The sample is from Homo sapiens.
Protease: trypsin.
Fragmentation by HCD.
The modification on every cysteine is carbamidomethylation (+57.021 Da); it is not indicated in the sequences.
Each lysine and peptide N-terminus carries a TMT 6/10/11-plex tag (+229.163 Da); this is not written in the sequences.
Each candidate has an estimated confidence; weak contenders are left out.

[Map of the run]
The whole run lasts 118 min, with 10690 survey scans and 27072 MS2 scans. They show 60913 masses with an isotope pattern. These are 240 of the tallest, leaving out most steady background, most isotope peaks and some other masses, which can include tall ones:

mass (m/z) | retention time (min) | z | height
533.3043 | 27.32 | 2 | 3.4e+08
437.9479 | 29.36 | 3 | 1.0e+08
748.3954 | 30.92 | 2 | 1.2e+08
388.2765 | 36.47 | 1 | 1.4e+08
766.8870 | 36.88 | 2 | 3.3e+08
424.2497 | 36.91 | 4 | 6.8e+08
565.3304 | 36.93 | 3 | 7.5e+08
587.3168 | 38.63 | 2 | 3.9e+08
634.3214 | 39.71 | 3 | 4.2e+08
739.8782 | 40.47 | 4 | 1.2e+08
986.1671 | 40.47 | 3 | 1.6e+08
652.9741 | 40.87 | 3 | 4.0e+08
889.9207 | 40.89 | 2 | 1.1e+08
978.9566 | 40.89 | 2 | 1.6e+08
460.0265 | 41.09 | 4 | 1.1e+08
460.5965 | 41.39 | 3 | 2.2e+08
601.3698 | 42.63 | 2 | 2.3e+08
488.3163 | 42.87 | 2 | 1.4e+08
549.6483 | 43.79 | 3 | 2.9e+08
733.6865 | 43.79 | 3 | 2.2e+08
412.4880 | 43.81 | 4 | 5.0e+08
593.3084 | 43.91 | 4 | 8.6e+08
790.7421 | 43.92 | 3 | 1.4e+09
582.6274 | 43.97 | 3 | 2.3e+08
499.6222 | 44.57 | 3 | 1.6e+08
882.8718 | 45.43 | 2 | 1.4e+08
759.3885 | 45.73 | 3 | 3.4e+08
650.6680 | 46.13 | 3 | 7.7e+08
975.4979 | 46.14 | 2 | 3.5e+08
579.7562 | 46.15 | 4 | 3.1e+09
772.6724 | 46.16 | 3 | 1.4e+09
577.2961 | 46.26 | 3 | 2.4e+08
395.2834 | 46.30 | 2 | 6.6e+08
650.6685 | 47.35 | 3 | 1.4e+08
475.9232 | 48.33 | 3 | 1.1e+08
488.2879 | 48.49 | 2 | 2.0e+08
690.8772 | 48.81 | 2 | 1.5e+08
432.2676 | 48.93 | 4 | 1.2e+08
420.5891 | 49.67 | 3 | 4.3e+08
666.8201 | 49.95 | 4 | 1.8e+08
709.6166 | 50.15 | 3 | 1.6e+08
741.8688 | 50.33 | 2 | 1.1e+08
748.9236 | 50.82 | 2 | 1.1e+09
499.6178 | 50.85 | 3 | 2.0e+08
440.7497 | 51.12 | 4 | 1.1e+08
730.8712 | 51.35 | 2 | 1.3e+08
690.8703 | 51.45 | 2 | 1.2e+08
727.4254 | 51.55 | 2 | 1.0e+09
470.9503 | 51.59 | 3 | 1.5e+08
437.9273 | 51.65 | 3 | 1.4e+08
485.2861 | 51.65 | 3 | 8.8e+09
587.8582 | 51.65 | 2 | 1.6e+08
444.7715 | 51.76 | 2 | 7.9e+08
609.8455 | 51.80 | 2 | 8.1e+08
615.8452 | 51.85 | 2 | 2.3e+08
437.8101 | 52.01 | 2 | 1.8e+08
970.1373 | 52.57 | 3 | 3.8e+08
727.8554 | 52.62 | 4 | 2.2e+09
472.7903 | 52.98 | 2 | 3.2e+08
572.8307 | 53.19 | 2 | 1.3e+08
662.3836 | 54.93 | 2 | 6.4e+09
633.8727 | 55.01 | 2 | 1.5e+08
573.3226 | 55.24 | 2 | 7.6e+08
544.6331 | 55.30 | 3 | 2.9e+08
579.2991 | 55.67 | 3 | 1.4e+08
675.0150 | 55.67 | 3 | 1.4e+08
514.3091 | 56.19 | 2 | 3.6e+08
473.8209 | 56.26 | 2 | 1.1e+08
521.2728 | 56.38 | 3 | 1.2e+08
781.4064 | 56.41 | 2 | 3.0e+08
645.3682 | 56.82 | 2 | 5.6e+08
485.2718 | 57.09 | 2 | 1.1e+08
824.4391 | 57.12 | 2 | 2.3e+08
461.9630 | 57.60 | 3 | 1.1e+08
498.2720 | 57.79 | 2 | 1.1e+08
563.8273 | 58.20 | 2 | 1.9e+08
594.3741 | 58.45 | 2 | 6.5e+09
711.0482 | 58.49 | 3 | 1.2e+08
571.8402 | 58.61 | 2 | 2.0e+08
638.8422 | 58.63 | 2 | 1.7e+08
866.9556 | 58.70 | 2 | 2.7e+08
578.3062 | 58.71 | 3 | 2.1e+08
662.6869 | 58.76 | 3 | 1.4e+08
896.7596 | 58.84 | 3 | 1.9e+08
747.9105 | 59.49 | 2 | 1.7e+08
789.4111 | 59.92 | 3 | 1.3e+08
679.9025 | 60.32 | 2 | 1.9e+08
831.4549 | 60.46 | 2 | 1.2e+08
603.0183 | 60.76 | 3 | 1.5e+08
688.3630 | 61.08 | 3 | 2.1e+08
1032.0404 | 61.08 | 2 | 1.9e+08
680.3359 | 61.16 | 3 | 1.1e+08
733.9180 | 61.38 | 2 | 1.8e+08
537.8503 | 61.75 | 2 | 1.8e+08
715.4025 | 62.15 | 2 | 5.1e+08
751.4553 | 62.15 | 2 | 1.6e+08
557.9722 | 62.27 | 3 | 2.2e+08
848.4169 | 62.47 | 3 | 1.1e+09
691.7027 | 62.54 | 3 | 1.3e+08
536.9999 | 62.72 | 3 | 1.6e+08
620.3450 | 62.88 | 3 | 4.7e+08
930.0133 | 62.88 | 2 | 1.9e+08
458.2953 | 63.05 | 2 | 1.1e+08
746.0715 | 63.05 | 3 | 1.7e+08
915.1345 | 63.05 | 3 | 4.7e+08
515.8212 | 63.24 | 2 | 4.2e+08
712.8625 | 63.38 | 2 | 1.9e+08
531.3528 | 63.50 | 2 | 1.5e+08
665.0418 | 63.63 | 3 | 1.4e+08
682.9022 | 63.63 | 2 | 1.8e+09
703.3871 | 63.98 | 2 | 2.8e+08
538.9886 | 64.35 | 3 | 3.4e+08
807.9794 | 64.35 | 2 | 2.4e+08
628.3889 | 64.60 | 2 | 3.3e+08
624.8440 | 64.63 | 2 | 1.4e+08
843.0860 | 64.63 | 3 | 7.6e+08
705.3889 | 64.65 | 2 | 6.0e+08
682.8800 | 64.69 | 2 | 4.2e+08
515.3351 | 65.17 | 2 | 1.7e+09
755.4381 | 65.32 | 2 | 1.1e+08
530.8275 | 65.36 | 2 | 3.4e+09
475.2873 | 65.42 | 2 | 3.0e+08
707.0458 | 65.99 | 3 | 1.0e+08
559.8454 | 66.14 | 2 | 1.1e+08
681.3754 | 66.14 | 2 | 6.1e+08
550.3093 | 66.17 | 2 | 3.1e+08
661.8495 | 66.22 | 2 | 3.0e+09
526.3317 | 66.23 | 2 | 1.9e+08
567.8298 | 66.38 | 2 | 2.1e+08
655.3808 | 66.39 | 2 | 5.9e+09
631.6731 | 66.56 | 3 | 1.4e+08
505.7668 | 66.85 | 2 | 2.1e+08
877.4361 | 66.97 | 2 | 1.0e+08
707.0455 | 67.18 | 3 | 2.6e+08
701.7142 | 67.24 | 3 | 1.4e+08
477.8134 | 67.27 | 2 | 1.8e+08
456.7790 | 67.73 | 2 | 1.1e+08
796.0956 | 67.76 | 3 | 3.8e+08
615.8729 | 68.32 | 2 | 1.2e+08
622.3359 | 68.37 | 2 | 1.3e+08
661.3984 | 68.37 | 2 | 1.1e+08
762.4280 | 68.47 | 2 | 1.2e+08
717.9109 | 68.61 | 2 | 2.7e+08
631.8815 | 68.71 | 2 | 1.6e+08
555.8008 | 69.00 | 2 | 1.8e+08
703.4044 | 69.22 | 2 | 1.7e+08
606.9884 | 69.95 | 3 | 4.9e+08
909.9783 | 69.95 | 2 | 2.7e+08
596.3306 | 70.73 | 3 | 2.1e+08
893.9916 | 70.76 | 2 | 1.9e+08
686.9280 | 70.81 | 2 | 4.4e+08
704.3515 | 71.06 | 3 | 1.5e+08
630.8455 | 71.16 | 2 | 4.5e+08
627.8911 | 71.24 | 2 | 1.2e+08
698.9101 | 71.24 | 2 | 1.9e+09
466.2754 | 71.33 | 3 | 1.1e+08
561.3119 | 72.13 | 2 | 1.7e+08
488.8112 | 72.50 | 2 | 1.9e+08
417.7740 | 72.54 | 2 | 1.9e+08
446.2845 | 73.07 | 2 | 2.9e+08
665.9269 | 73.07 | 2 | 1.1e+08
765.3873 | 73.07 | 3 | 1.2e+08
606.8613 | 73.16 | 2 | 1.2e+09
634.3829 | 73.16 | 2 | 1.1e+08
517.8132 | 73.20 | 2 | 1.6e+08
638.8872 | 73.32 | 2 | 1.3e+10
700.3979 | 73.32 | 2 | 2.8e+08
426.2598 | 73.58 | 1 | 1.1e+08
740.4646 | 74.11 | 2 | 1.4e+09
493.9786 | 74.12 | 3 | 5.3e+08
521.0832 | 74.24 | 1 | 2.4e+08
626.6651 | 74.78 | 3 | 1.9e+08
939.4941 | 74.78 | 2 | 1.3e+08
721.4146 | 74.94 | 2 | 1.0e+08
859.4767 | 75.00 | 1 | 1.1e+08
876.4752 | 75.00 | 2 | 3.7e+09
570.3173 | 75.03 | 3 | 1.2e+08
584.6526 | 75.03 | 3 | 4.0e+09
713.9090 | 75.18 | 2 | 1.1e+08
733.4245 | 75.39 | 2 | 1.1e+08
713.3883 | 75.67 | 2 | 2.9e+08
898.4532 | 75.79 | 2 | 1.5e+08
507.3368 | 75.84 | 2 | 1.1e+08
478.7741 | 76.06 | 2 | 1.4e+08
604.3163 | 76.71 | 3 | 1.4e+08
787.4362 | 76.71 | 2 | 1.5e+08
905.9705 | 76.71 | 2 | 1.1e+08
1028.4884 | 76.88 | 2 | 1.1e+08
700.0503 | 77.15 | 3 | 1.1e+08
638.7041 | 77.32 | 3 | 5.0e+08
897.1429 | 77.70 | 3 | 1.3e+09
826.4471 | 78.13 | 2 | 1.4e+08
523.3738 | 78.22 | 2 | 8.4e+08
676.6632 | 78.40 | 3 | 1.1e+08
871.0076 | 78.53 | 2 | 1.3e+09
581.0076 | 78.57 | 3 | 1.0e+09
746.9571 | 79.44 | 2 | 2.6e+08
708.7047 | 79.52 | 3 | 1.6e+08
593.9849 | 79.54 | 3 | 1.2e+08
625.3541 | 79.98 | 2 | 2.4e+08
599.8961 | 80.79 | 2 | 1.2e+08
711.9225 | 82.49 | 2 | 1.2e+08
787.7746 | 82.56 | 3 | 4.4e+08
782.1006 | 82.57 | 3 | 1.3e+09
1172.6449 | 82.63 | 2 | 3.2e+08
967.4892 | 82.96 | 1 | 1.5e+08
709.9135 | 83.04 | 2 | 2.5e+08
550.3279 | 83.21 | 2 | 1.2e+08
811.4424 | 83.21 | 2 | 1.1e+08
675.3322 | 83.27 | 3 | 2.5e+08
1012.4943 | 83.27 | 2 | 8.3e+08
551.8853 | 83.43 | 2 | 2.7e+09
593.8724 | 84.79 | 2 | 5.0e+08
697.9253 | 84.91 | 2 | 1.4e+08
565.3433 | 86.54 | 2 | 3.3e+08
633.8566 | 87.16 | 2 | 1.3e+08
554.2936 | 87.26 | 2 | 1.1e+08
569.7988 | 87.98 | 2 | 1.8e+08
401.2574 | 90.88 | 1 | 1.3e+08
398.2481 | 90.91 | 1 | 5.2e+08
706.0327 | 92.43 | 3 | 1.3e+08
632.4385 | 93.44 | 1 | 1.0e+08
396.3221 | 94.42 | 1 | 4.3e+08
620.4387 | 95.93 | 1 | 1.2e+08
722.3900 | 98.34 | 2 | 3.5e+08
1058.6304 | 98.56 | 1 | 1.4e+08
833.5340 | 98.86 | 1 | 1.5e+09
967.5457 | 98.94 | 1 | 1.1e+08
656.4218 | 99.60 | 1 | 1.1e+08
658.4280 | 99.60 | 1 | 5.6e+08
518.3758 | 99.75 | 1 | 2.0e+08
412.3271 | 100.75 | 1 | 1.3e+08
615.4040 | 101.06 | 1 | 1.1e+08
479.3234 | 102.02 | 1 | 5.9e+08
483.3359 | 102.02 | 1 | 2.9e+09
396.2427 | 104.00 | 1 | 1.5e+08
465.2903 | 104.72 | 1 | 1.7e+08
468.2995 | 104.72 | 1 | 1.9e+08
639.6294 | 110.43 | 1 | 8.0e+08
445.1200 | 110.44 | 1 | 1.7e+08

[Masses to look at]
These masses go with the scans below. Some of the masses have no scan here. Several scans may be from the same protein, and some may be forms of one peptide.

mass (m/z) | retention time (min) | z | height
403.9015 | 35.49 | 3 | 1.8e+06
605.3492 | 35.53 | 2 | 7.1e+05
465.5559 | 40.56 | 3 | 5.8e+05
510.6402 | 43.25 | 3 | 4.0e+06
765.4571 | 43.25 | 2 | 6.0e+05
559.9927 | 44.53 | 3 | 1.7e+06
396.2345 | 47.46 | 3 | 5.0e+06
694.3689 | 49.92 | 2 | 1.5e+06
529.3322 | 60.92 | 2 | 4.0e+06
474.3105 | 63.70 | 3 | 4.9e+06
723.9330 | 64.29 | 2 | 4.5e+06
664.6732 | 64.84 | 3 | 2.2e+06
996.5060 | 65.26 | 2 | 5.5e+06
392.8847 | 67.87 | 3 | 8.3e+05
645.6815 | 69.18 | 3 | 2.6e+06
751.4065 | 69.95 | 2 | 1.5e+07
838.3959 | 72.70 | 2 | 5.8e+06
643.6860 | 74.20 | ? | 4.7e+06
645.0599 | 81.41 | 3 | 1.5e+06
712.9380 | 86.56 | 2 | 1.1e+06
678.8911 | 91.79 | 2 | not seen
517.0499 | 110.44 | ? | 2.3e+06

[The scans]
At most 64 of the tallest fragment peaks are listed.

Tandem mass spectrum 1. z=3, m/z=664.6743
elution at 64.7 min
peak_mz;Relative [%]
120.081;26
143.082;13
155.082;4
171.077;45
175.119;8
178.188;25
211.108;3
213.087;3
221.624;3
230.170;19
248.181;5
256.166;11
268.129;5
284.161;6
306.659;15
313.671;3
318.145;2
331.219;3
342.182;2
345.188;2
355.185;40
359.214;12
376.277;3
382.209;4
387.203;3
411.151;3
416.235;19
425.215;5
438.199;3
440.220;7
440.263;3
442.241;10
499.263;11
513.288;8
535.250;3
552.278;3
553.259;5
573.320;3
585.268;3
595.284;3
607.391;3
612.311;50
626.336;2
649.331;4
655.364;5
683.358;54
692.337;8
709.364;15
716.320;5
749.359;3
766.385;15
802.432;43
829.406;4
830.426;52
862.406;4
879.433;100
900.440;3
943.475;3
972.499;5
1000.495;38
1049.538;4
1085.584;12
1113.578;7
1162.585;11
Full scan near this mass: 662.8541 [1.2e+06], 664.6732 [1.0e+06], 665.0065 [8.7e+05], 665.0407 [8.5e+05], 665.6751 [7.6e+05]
Fragment annotation: 120.081 imm. F, 143.082 int. P(+15.99)G-CO, 155.082 int. GP, 171.077 int. P(+15.99)G, 175.119 y1, 211.108 int. PP(+15.99), 221.624 y4(2+), 230.170 intact tag, 268.129 int. GPP(+15.99), 284.161 int. P(+15.99)GL, 306.659 y6(2+), 318.145 int. P(+15.99)GF, 331.219 a1, 345.188 y3, 355.185 y7(2+), 359.214 b1, 416.235 b2, 425.215 y4-NH3, 438.199 int. P(+15.99)GPP(+15.99)G, 440.220 y9(2+), 442.241 y4, 499.263 y5, 513.288 b3, 535.250 int. P(+15.99)GPP(+15.99)GP, 585.268 int. PP(+15.99)GFP(+15.99)G, 595.284 y6-NH3, 612.311 y6, 626.336 b4, 655.364 a5, 683.358 b5, 692.337 y7-NH3, 709.364 y7, 749.359 y8-NH3, 766.385 y8, 802.432 a6, 830.426 b6, 862.406 y9-NH3, 879.433 y9, 943.475 b7, 972.499 a8, 1000.495 b8, 1049.538 y11, 1085.584 a9, 1113.578 b9, 1162.585 y12
Peptide matches:
* EGPP(+15.99)GFP(+15.99)GLP(+15.99)GPP(+15.99)GPP(+15.99)GR | medium
From: Collagen alpha-1(XVIII) chain (COL18A1, P39060), if the peptide is right

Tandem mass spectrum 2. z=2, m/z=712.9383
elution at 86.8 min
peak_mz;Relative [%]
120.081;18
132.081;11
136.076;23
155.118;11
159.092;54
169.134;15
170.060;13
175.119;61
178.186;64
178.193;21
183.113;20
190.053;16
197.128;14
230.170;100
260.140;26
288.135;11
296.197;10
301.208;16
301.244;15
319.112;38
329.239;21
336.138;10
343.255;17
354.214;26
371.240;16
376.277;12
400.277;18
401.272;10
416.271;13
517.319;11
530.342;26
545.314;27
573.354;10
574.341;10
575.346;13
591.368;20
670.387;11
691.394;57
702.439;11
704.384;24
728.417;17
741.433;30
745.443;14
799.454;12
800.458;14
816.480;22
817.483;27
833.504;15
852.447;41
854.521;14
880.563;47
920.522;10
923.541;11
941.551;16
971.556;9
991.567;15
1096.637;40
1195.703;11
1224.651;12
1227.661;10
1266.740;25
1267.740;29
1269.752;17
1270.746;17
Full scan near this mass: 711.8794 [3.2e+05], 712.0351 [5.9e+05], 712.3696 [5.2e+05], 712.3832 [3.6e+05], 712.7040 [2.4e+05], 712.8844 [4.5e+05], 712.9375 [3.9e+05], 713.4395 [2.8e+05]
Fragment annotation: 175.119 y1, 230.170 intact tag, 301.244 a1, 329.239 b1, 354.214 y3-NH3, 371.240 y3, 416.271 b2, 517.319 a3, 545.314 b3, 741.433 b5, 854.521 b6, 880.563 y8, 923.541 b7-H2O, 941.551 b7, 1096.637 y10
Peptide matches:
* VSEPVLSLPVR | high
From: RNA demethylase ALKBH5 (ALKBH5, Q6P6C2)

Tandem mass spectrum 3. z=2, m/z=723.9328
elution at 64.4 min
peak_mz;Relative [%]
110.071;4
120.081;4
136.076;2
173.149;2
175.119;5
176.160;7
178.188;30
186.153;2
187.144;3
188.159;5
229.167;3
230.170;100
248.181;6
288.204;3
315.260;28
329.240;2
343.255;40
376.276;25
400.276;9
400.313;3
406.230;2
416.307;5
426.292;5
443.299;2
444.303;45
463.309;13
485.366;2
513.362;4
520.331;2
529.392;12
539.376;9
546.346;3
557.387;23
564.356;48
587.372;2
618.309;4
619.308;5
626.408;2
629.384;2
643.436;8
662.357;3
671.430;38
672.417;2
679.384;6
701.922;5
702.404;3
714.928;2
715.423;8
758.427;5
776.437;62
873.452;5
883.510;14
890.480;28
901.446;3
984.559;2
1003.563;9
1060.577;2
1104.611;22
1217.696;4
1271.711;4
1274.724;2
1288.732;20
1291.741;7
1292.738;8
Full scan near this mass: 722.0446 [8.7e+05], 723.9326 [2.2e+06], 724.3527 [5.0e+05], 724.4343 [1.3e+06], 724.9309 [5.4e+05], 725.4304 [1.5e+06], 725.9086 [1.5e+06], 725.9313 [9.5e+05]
Fragment annotation: 230.170 intact tag, 315.260 a1, 343.255 b1, 376.276 y1, 416.307 a2, 426.292 b2-H2O, 444.303 b2, 463.309 y2, 529.392 a3, 539.376 b3-H2O, 546.346 y3-H2O, 557.387 b3, 564.356 y3, 643.436 a4, 662.357 y4-NH3, 671.430 b4, 679.384 y4, 714.928 prec-H2O(2+), 715.423 prec-NH3(2+), 758.427 y5-H2O, 776.437 y5, 873.452 y6-NH3, 883.510 b6, 890.480 y6, 984.559 b7, 1003.563 y7, 1104.611 y8
Peptide matches:
* ITINPDTSK | high
From: Immunoglobulin heavy variable 6-1 (IGHV6-1, A0A0B4J1U7)

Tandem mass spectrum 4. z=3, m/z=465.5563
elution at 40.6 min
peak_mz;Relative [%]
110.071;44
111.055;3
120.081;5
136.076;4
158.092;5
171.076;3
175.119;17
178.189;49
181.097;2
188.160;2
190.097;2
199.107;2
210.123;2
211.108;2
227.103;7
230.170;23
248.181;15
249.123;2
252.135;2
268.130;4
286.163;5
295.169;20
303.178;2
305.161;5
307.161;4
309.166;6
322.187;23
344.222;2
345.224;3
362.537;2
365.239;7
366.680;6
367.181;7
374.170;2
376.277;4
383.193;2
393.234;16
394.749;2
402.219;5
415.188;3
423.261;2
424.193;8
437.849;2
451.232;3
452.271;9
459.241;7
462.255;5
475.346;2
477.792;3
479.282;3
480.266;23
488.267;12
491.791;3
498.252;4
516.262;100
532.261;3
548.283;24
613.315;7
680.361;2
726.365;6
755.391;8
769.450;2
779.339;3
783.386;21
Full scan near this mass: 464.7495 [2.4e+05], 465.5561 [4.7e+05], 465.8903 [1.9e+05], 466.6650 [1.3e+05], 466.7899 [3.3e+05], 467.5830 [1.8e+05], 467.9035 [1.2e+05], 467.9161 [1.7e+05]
Fragment annotation: 110.071 imm. H, 120.081 imm. F, 136.076 imm. Y, 158.092 y1-NH3, 175.119 y1, 230.170 intact tag, 305.161 y2-NH3, 309.166 b3(2+), 322.187 y2, 365.239 a1, 366.680 b4(2+), 374.170 int. PEF, 393.234 b1, 415.188 b5-H2O(2+), 424.193 b5(2+), 451.232 y3, 452.271 a2, 462.255 b2-H2O, 480.266 b2, 548.283 y4
Peptide matches:
* YSHDDPEFR | high
From: Cytochrome P450 1B1 (CYP1B1, Q16678)

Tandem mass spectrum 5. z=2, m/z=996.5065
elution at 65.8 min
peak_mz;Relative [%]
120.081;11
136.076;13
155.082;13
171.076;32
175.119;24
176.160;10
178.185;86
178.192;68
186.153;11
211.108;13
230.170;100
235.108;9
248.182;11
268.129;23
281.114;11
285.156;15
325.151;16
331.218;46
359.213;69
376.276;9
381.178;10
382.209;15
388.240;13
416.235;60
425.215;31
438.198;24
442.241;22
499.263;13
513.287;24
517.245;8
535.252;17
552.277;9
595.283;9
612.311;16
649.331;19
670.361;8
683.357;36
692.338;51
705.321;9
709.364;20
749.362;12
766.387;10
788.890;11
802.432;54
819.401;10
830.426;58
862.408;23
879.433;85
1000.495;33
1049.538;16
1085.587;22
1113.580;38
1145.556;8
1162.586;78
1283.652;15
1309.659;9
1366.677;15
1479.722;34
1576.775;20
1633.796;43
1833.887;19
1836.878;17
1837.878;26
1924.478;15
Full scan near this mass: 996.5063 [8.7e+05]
Fragment annotation: 120.081 imm. F, 155.082 int. GP, 171.076 int. P(+15.99)G, 175.119 y1, 211.108 int. PP(+15.99), 230.170 intact tag, 268.129 int. GPP(+15.99), 325.151 int. GPP(+15.99)G, 331.218 a1, 359.213 b1, 381.178 int. P(+15.99)GPP(+15.99), 388.240 a2, 416.235 b2, 425.215 y4-NH3, 438.198 int. P(+15.99)GPP(+15.99)G, 442.241 y4, 499.263 y5, 513.287 b3, 535.252 int. P(+15.99)GPP(+15.99)GP, 595.283 y6-NH3, 612.311 y6, 683.357 b5, 692.338 y7-NH3, 709.364 y7, 749.362 y8-NH3, 766.387 y8, 788.890 y16(2+), 802.432 a6, 830.426 b6, 862.408 y9-NH3, 879.433 y9, 1000.495 b8, 1049.538 y11, 1085.587 a9, 1113.580 b9, 1145.556 y12-NH3, 1162.586 y12, 1283.652 b11, 1309.659 y13, 1366.677 y14, 1479.722 y15, 1576.775 y16, 1633.796 y17
Peptide matches:
* EGPP(+15.99)GFP(+15.99)GLP(+15.99)GPP(+15.99)GPP(+15.99)GR | medium
From: Collagen alpha-1(XVIII) chain (COL18A1, P39060), if the peptide is right

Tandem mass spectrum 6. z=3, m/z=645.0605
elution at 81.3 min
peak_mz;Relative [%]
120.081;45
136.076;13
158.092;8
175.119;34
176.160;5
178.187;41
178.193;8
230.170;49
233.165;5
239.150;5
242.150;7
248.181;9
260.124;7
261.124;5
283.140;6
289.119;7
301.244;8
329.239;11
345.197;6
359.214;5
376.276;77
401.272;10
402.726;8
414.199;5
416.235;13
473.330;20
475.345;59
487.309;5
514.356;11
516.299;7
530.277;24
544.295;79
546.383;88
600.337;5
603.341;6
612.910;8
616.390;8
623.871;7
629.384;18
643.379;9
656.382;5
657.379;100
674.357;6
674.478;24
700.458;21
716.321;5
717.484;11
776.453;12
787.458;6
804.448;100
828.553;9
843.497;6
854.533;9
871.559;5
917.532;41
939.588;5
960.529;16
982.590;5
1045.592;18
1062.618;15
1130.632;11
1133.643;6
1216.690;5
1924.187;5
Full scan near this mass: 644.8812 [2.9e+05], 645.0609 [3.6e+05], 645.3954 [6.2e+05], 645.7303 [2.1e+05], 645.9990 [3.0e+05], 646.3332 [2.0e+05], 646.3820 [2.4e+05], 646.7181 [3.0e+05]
Fragment annotation: no ion series assigned
Peptide matches: unknown

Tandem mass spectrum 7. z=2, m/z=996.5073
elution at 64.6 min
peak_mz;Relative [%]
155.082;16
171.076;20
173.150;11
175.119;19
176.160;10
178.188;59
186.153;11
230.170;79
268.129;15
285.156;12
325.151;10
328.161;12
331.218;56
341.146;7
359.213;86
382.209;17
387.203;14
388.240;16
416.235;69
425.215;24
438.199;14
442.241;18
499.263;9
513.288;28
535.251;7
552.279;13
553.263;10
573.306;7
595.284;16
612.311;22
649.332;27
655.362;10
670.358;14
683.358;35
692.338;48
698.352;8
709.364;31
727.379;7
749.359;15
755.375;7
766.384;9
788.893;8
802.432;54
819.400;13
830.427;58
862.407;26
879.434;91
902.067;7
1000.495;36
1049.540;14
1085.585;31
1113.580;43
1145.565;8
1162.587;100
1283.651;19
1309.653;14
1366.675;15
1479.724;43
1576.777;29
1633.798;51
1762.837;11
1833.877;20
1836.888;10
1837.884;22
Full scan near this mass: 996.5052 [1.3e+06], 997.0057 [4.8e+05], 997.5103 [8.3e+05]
Fragment annotation: 155.082 int. GP, 171.076 int. P(+15.99)G, 175.119 y1, 230.170 intact tag, 268.129 int. GPP(+15.99), 325.151 int. GPP(+15.99)G, 328.161 y3-NH3, 331.218 a1, 359.213 b1, 388.240 a2, 416.235 b2, 425.215 y4-NH3, 438.199 int. P(+15.99)GPP(+15.99)G, 442.241 y4, 499.263 y5, 513.288 b3, 535.251 int. P(+15.99)GPP(+15.99)GP, 595.284 y6-NH3, 612.311 y6, 655.362 a5, 683.358 b5, 692.338 y7-NH3, 709.364 y7, 749.359 y8-NH3, 766.384 y8, 788.893 y16(2+), 802.432 a6, 830.427 b6, 862.407 y9-NH3, 879.434 y9, 1000.495 b8, 1049.540 y11, 1085.585 a9, 1113.580 b9, 1145.565 y12-NH3, 1162.587 y12, 1283.651 b11, 1309.653 y13, 1366.675 y14, 1479.724 y15, 1576.777 y16, 1633.798 y17
Peptide matches:
* EGPP(+15.99)GFP(+15.99)GLP(+15.99)GPP(+15.99)GPP(+15.99)GR | medium
From: Collagen alpha-1(XVIII) chain (COL18A1, P39060), if the peptide is right

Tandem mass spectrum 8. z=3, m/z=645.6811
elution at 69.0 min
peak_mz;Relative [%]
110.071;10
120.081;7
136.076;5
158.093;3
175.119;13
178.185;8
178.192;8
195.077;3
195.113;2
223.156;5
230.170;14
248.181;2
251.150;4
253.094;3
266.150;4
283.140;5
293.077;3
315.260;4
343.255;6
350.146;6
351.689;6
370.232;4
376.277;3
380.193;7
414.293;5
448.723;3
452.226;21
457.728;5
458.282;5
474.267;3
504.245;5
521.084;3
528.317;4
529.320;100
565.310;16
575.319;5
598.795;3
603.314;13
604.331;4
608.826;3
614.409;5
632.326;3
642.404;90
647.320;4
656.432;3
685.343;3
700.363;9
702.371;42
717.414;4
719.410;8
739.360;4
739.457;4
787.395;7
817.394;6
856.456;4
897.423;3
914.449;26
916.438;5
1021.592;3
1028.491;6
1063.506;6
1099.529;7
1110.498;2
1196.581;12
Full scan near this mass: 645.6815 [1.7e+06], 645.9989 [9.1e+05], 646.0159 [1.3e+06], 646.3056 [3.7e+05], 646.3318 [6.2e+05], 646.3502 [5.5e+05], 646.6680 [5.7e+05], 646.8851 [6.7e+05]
Fragment annotation: 110.071 imm. H, 136.076 imm. Y, 158.093 y1-NH3, 175.119 y1, 195.113 int. PP, 223.156 int. HI-CO, 230.170 intact tag, 251.150 int. HI, 253.094 int. DH, 266.150 int. PPA, 283.140 int. PAN, 315.260 a1, 343.255 b1, 350.146 int. PDH, 351.689 y6(2+), 380.193 int. PPAN, 414.293 b2, 448.723 y8-H2O(2+), 452.226 y4, 457.728 y8(2+), 529.320 b3, 565.310 y5, 598.795 y11(2+), 614.409 a4, 642.404 b4, 647.320 y12(2+), 685.343 y6-NH3, 702.371 y6, 739.457 b5, 817.394 y7, 897.423 y8-NH3, 914.449 y8, 1021.592 b8, 1028.491 y9, 1099.529 y10, 1196.581 y11
Peptide matches:
* IADLPPANPDHIGGYR | high
From: Electrogenic aspartate/glutamate antiporter SLC25A12, mitochondrial (SLC25A12, O75746)

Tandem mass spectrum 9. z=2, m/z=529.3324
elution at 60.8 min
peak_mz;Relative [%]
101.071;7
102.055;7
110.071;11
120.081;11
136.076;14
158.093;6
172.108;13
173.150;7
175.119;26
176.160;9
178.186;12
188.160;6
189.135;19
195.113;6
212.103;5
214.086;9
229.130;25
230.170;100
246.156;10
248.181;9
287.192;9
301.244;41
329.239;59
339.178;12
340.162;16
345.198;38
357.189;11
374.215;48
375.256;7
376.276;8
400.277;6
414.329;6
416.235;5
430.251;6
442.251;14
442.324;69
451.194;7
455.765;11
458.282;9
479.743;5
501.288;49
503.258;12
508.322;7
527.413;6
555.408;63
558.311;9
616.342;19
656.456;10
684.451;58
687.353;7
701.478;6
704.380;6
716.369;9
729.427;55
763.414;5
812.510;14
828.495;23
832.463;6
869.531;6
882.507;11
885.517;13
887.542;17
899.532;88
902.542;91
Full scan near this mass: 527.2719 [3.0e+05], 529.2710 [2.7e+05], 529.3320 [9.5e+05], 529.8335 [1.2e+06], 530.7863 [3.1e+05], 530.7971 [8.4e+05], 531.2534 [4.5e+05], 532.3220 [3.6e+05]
Fragment annotation: 101.071 imm. Q, 102.055 imm. E, 158.093 y1-NH3, 175.119 y1, 229.130 y2-NH3, 230.170 intact tag, 246.156 y2, 301.244 a1, 329.239 b1, 357.189 y3-NH3, 374.215 y3, 414.329 a2, 442.324 b2, 503.258 y4, 527.413 a3, 555.408 b3, 616.342 y5, 656.456 a4, 684.451 b4, 729.427 y6, 812.510 b5
Peptide matches:
* VLLEQAR | high
From: EH domain-binding protein 1 (EHBP1, Q8NDI1)

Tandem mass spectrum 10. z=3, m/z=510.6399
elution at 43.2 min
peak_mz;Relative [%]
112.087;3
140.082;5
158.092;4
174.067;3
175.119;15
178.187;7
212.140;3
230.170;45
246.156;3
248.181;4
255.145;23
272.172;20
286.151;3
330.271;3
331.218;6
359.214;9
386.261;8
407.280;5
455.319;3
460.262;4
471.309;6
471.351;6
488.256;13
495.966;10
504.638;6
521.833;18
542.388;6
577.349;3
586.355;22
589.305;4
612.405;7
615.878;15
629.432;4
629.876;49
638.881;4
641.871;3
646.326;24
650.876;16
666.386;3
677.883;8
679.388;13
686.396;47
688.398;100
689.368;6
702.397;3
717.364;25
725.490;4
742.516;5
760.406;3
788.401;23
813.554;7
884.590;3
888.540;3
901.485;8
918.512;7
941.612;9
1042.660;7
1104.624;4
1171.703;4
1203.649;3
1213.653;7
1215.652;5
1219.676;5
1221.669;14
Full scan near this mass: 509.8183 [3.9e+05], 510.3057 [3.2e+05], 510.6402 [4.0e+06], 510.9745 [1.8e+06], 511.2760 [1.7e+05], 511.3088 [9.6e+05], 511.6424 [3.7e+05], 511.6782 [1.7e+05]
Fragment annotation: 112.087 imm. R-NH3, 158.092 y1-NH3, 175.119 y1, 230.170 intact tag, 255.145 y2-NH3, 272.172 y2, 331.218 a1, 359.214 b1, 407.280 y5(2+), 455.319 int. KP, 460.262 a2, 471.309 y7(2+), 471.351 int. LK, 488.256 b2, 504.638 prec-H2O(3+), 521.833 y8(2+), 542.388 int. ALK, 577.349 y9-H2O(2+), 586.355 y9(2+), 589.305 b3, 612.405 y3-NH3, 629.432 y3, 629.876 b8(2+), 646.326 b4, 689.368 a5, 717.364 b5, 725.490 y4-NH3, 742.516 y4, 760.406 a6, 788.401 b6, 813.554 y5, 884.590 y6, 901.485 b7, 941.612 y7, 1042.660 y8, 1171.703 y9
Peptide matches:
* EETGAALKPR | high
From: Collagen alpha-1(XVIII) chain (COL18A1, P39060)

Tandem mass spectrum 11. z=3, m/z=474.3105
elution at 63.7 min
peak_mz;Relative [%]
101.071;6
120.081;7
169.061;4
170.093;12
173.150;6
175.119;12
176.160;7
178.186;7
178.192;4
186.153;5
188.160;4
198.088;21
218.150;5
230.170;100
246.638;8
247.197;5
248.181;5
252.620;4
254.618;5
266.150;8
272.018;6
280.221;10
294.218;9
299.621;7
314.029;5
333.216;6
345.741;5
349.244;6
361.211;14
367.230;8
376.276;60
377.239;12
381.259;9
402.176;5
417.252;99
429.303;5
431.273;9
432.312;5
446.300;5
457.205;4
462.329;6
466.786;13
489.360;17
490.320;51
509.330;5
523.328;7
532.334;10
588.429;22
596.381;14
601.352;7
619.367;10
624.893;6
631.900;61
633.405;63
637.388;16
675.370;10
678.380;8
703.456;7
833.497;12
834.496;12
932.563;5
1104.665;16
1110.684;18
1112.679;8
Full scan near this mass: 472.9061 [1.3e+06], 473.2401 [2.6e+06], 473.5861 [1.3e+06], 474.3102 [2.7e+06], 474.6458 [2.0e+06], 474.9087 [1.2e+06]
Fragment annotation: 120.081 imm. F, 230.170 intact tag, 376.276 y1, 462.329 a2, 489.360 y2, 490.320 b2, 588.429 y3, 601.352 b3-H2O, 619.367 b3, 833.497 b5, 834.496 b5 13C, 932.563 b6
Peptide matches:
* IFELTVIK | fairly high
From: CUGBP Elav-like family member 3 (CELF3, Q5SZQ8)

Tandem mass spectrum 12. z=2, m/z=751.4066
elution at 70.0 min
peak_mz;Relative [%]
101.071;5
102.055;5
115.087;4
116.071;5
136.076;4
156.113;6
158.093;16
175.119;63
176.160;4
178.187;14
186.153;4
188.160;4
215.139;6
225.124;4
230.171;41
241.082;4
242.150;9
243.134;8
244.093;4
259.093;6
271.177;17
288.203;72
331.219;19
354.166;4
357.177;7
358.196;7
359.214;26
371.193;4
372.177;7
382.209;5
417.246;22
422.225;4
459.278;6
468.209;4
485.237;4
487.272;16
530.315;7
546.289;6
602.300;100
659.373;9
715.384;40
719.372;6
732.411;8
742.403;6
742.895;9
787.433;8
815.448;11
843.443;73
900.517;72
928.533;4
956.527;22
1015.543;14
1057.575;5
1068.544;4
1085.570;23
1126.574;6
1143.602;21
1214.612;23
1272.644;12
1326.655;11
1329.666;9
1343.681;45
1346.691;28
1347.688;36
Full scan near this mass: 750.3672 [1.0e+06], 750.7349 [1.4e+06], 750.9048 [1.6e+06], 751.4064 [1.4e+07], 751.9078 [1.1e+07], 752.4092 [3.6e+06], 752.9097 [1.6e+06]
Fragment annotation: 101.071 imm. Q, 102.055 imm. E, 158.093 y1-NH3, 175.119 y1, 215.139 int. LE-CO, 225.124 int. LE-H2O, 230.171 intact tag, 241.082 int. EE-H2O, 242.150 int. LQ, 243.134 int. LE, 244.093 int. QD, 259.093 int. EE, 271.177 y2-NH3, 288.203 y2, 331.219 a1, 354.166 int. LEE-H2O, 357.177 int. QDL, 359.214 b1, 371.193 int. QLE, 372.177 int. LEE, 417.246 y3, 459.278 a2, 485.237 int. QDLQ, 487.272 b2, 546.289 y4, 602.300 b3, 659.373 y5, 715.384 b4, 742.403 prec-H2O(2+), 742.895 prec-NH3(2+), 787.433 y6, 815.448 a5, 843.443 b5, 900.517 y7, 928.533 a6, 956.527 b6, 1015.543 y8, 1057.575 a7, 1068.544 b7-NH3, 1085.570 b7, 1126.574 y9-NH3, 1143.602 y9, 1214.612 b8
Peptide matches:
* EQDLQLEELR | high
From: General vesicular transport factor p115 (USO1, O60763)

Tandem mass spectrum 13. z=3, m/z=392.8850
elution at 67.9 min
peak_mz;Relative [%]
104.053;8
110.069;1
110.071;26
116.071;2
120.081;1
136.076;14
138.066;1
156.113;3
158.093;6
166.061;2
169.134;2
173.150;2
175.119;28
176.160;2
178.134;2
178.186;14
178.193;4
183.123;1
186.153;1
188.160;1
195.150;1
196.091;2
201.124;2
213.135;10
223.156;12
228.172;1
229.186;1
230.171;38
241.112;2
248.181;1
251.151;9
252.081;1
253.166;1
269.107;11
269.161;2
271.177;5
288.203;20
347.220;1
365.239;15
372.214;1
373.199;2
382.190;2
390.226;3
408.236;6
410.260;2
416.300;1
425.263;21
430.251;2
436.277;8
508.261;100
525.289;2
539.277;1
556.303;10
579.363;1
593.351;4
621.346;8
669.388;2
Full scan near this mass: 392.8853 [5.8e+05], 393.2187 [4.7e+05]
Fragment annotation: 104.053 imm. M, 110.071 imm. H, 136.076 imm. Y, 158.093 y1-NH3, 175.119 y1, 213.135 y3(2+), 223.156 int. HL-CO, 230.171 intact tag, 241.112 int. MH-CO, 251.151 int. HL, 269.107 int. MH, 271.177 y2-NH3, 288.203 y2, 365.239 a1, 382.190 int. IMH, 408.236 y3-NH3, 425.263 y3, 508.261 b2, 539.277 y4-NH3, 556.303 y4, 593.351 a3, 621.346 b3, 669.388 y5
Peptide matches:
* YDIMHLR | high
From: NADH dehydrogenase [ubiquinone] 1 alpha subcomplex subunit 9, mitochondrial (NDUFA9, Q16795)

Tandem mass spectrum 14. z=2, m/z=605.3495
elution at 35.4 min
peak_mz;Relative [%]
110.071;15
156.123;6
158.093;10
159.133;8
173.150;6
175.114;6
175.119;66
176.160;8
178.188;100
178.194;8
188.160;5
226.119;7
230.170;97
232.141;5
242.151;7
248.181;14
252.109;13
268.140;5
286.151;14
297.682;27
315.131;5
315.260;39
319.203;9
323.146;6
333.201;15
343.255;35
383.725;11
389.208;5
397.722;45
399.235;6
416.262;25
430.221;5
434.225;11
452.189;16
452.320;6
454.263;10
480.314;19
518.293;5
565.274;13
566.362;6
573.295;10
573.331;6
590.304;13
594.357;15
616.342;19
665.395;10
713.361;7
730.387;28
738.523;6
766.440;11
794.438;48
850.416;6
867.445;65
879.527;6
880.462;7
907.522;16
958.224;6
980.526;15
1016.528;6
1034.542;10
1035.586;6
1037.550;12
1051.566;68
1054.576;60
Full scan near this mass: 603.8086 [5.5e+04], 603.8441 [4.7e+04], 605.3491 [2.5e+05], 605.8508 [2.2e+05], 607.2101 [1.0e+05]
Fragment annotation: 110.071 imm. H, 158.093 y1-NH3, 175.119 y1, 230.170 intact tag, 242.151 int. LQ, 252.109 int. HN, 286.151 y2-NH3, 315.131 int. NAE, 315.260 a1, 323.146 int. HNA, 333.201 b4(2+), 343.255 b1, 389.208 b5-NH3(2+), 397.722 b5(2+), 399.235 y3-NH3, 416.262 y3, 434.225 y7(2+), 452.189 int. HNAE, 452.320 a2, 454.263 b6(2+), 480.314 b2, 518.293 b7(2+), 566.362 a3, 594.357 b3, 616.342 y5, 665.395 b4, 713.361 y6-NH3, 730.387 y6, 766.440 a5, 794.438 b5, 850.416 y7-NH3, 867.445 y7, 879.527 a6, 907.522 b6, 1035.586 b7
Peptide matches:
* IHNAELQR | high
From: Aspartate--tRNA ligase, mitochondrial (DARS2, Q6PI48)

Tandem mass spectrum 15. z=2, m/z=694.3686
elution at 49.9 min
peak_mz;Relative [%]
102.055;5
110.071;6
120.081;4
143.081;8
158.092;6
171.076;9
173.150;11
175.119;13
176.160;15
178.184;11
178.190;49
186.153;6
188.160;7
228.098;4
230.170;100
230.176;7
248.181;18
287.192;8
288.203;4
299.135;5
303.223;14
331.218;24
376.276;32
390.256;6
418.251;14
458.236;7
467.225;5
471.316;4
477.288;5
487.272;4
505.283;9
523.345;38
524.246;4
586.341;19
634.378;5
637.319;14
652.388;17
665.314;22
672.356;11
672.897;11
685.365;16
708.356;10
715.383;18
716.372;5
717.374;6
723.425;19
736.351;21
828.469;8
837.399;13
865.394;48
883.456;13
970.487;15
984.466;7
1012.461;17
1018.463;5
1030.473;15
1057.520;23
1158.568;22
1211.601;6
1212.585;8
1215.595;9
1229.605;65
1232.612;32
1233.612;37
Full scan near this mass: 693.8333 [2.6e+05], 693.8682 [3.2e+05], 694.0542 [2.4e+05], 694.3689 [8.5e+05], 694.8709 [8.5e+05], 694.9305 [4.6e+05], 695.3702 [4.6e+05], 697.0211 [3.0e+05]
Fragment annotation: 102.055 imm. E, 120.081 imm. F, 230.170 intact tag, 303.223 a1, 331.218 b1, 376.276 y1, 390.256 a2, 418.251 b2, 477.288 a3, 487.272 b3-H2O, 505.283 b3, 523.345 y2, 634.378 y3-H2O, 637.319 a4, 652.388 y3, 665.314 b4, 685.365 prec-H2O(2+), 708.356 a5, 723.425 y4, 736.351 b5, 837.399 a6, 865.394 b6, 883.456 y5, 970.487 y6, 984.466 a7, 1012.461 b7, 1057.520 y7
Peptide matches:
* TSSCAEFK | high
From: Hematopoietic progenitor cell antigen CD34 (CD34, P28906)

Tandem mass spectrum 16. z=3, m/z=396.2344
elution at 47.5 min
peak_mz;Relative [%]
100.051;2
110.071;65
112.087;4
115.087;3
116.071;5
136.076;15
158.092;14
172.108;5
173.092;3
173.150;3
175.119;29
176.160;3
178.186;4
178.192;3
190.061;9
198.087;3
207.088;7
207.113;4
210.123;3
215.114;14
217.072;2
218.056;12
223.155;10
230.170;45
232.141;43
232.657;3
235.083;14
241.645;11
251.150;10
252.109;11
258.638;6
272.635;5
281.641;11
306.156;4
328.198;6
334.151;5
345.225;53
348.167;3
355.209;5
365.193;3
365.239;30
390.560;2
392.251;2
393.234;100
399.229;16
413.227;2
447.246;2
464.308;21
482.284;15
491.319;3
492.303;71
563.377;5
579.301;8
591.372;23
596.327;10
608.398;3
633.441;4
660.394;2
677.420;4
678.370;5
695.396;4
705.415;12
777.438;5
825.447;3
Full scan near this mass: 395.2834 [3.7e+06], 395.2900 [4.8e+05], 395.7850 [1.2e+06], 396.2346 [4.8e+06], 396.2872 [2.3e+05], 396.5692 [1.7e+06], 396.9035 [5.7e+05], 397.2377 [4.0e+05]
Fragment annotation: 110.071 imm. H, 112.087 imm. R-NH3, 136.076 imm. Y, 158.092 y1-NH3, 175.119 y1, 215.114 y2-NH3, 223.155 int. HL-CO, 230.170 intact tag, 232.141 y2, 241.645 y4(2+), 251.150 int. HL, 252.109 int. NH, 328.198 y3-NH3, 345.225 y3, 365.193 int. NHL, 365.239 a1, 390.560 prec-NH3(3+), 393.234 b1, 413.227 b5-NH3(2+), 464.308 a2, 482.284 y4, 492.303 b2, 563.377 a3, 579.301 y5-NH3, 591.372 b3, 596.327 y5, 677.420 a4, 678.370 y6-NH3, 695.396 y6, 705.415 b4, 777.438 y7-NH3, 825.447 b5-NH3
Peptide matches:
* YVVNHLGR | high
From: NADH dehydrogenase [ubiquinone] 1 alpha subcomplex subunit 9, mitochondrial (NDUFA9, Q16795)

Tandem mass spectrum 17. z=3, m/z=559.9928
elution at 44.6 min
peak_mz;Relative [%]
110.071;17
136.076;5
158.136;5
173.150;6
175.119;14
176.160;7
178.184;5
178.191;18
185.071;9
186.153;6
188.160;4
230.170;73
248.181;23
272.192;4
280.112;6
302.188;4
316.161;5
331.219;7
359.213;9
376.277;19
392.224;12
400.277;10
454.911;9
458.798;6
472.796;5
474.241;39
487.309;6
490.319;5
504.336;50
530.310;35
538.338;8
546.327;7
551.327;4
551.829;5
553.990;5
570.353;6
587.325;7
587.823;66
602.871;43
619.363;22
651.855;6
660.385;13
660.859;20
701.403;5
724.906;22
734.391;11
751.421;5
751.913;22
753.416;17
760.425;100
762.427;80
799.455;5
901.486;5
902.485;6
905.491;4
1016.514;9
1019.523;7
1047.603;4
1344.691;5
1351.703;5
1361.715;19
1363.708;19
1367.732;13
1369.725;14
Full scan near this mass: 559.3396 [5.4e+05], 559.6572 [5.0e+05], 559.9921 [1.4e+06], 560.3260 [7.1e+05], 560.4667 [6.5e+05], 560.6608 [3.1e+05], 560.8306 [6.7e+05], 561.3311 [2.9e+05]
Fragment annotation: 230.170 intact tag, 331.219 a1, 359.213 b1, 376.277 y1, 472.796 b4(2+), 474.241 b2, 487.309 y2-NH3, 504.336 y2, 530.310 b5(2+), 546.327 y5(2+), 553.990 prec-H2O(3+), 587.325 b3, 587.823 b6(2+), 602.871 y6(2+), 619.363 y3, 651.855 b7(2+), 660.385 y7(2+), 701.403 int. DLKD, 734.391 y4
Peptide matches:
* EDLKDDQK | high
From: Complement C5 (C5, P01031)

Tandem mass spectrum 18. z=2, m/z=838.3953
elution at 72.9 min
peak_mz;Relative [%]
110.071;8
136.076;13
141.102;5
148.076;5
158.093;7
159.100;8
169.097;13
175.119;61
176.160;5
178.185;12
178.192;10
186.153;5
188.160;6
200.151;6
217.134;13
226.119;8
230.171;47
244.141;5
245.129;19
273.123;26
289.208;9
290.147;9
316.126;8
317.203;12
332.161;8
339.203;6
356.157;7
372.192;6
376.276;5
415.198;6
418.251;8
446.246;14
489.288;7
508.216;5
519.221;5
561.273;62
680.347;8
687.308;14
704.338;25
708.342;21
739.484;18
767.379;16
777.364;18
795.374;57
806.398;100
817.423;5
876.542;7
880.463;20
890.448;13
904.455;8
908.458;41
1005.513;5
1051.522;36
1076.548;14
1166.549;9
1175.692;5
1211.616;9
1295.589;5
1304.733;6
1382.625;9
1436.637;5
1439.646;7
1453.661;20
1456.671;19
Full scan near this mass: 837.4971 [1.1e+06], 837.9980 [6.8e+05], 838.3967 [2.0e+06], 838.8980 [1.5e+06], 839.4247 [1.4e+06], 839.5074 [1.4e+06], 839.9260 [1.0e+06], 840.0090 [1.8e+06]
Fragment annotation: 136.076 imm. Y, 158.093 y1-NH3, 175.119 y1, 230.171 intact tag, 273.123 y2-NH3, 289.208 a1, 290.147 y2, 317.203 b1, 332.161 int. PAY, 418.251 a2, 446.246 b2, 561.273 b3, 680.347 a4, 704.338 y6-CH4SO, 708.342 b4, 767.379 a5, 777.364 b5-H2O, 795.374 b5, 806.398 prec-CH4SO(2+), 817.423 y7-CH4SO, 880.463 a6, 890.448 b6-H2O, 904.455 y8-CH4SO, 908.458 b6, 1005.513 b7, 1051.522 y9-CH4SO, 1076.548 b8, 1166.549 y10-CH4SO, 1295.589 y11-CH4SO
Peptide matches:
* SEDFSLPAYM(+15.99)DR | high
From: Cytochrome c oxidase subunit 4 isoform 1, mitochondrial (COX4I1, P13073)

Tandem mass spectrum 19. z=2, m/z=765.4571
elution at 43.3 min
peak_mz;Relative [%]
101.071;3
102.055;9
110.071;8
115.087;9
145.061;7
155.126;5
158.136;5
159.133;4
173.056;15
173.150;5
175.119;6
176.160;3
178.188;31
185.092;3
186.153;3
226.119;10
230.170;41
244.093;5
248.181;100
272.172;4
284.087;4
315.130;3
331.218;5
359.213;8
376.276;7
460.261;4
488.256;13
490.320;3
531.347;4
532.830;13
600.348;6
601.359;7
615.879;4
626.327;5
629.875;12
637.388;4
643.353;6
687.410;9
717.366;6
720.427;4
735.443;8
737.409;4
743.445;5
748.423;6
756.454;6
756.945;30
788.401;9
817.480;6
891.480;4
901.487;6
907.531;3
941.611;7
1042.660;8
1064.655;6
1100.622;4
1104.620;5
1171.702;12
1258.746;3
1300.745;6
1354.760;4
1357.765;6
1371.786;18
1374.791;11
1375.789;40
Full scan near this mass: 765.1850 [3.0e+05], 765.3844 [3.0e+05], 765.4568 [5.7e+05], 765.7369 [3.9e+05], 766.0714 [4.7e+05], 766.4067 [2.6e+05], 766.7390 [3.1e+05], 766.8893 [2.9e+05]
The same neutral mass as scan 10, in a different charge state and at about the same time. The peaks in common include that scan's b6, b7, b8(2+), y1, y2, y7, y8 and y9.
Fragment annotation: 102.055 imm. E, 175.119 y1, 230.170 intact tag, 272.172 y2, 331.218 a1, 359.213 b1, 460.261 a2, 488.256 b2, 629.875 b8(2+), 717.366 b5, 756.454 prec-H2O(2+), 756.945 prec-NH3(2+), 788.401 b6, 901.487 b7, 941.611 y7, 1042.660 y8, 1171.702 y9, 1258.746 b8
Peptide matches:
* EETGAALKPR | high
From: Collagen alpha-1(XVIII) chain (COL18A1, P39060)

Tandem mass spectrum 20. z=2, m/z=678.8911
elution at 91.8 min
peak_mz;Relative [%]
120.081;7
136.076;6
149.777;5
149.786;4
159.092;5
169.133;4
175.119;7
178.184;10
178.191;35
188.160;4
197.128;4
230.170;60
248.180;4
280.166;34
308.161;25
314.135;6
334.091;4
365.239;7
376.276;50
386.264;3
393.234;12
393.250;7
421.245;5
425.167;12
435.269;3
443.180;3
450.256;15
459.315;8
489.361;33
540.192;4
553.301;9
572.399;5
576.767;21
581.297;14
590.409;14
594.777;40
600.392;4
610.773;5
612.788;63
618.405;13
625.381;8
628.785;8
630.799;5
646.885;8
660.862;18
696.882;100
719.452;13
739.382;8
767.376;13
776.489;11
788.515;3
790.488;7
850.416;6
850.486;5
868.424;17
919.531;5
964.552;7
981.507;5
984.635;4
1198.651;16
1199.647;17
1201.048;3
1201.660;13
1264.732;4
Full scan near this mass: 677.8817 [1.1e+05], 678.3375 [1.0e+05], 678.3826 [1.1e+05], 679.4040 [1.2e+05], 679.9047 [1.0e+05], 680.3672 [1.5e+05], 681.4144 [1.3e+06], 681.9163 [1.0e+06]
Fragment annotation: 136.076 imm. Y, 159.092 imm. W, 230.170 intact tag, 365.239 a1, 376.276 y1, 393.234 b1, 450.256 b2, 489.361 y2, 553.301 a3, 572.399 y3-H2O, 581.297 b3, 590.409 y3, 739.382 a4, 767.376 b4, 776.489 y4, 850.416 b5-H2O, 868.424 b5, 964.552 y6, 981.507 b6
Peptide matches:
* YGMWTIK | high
From: Complement C5 (C5, P01031)

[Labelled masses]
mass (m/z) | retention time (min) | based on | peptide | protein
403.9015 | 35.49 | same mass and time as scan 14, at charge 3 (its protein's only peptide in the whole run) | IHNAELQR | DARS2 (rests on one peptide)
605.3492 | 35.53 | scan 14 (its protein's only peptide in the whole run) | IHNAELQR | DARS2 (rests on one peptide)
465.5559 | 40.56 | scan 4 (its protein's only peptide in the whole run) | YSHDDPEFR | CYP1B1 (rests on one peptide)
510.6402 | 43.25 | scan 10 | EETGAALKPR | COL18A1
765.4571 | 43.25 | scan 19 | EETGAALKPR | COL18A1
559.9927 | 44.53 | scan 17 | EDLKDDQK | C5
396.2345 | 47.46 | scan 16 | YVVNHLGR | NDUFA9
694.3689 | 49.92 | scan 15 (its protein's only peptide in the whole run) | TSSCAEFK | CD34 (rests on one peptide)
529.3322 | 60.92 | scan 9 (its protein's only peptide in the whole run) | VLLEQAR | EHBP1 (rests on one peptide)
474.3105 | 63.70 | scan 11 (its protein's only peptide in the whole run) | IFELTVIK | CELF3 (rests on one peptide)
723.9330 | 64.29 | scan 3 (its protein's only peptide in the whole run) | ITINPDTSK | IGHV6-1 (rests on one peptide)
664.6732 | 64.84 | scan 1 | EGPP(+15.99)GFP(+15.99)GLP(+15.99)GPP(+15.99)GPP(+15.99)GR (uncertain) | COL18A1, if the peptide is right
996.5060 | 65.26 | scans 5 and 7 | EGPP(+15.99)GFP(+15.99)GLP(+15.99)GPP(+15.99)GPP(+15.99)GR (uncertain) | COL18A1, if the peptide is right
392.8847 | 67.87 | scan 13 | YDIMHLR | NDUFA9
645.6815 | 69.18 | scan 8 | IADLPPANPDHIGGYR | SLC25A12
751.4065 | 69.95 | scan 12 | EQDLQLEELR | USO1
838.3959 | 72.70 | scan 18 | SEDFSLPAYM(+15.99)DR | COX4I1
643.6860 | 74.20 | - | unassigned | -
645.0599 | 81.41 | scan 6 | unassigned | -
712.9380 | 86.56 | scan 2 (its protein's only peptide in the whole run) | VSEPVLSLPVR | ALKBH5 (rests on one peptide)
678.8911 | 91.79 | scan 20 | YGMWTIK | C5
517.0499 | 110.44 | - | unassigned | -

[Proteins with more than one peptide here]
- Scans 13 and 16: 2 peptides of NADH dehydrogenase [ubiquinone] 1 alpha subcomplex subunit 9, mitochondrial (NDUFA9, Q16795). These scans cover residues 68-75 and 89-95 of its 377 residues.
- Scans 17 and 20: 2 peptides of Complement C5 (C5, P01031). These scans cover residues 196-202 and 273-280 of its 1676 residues.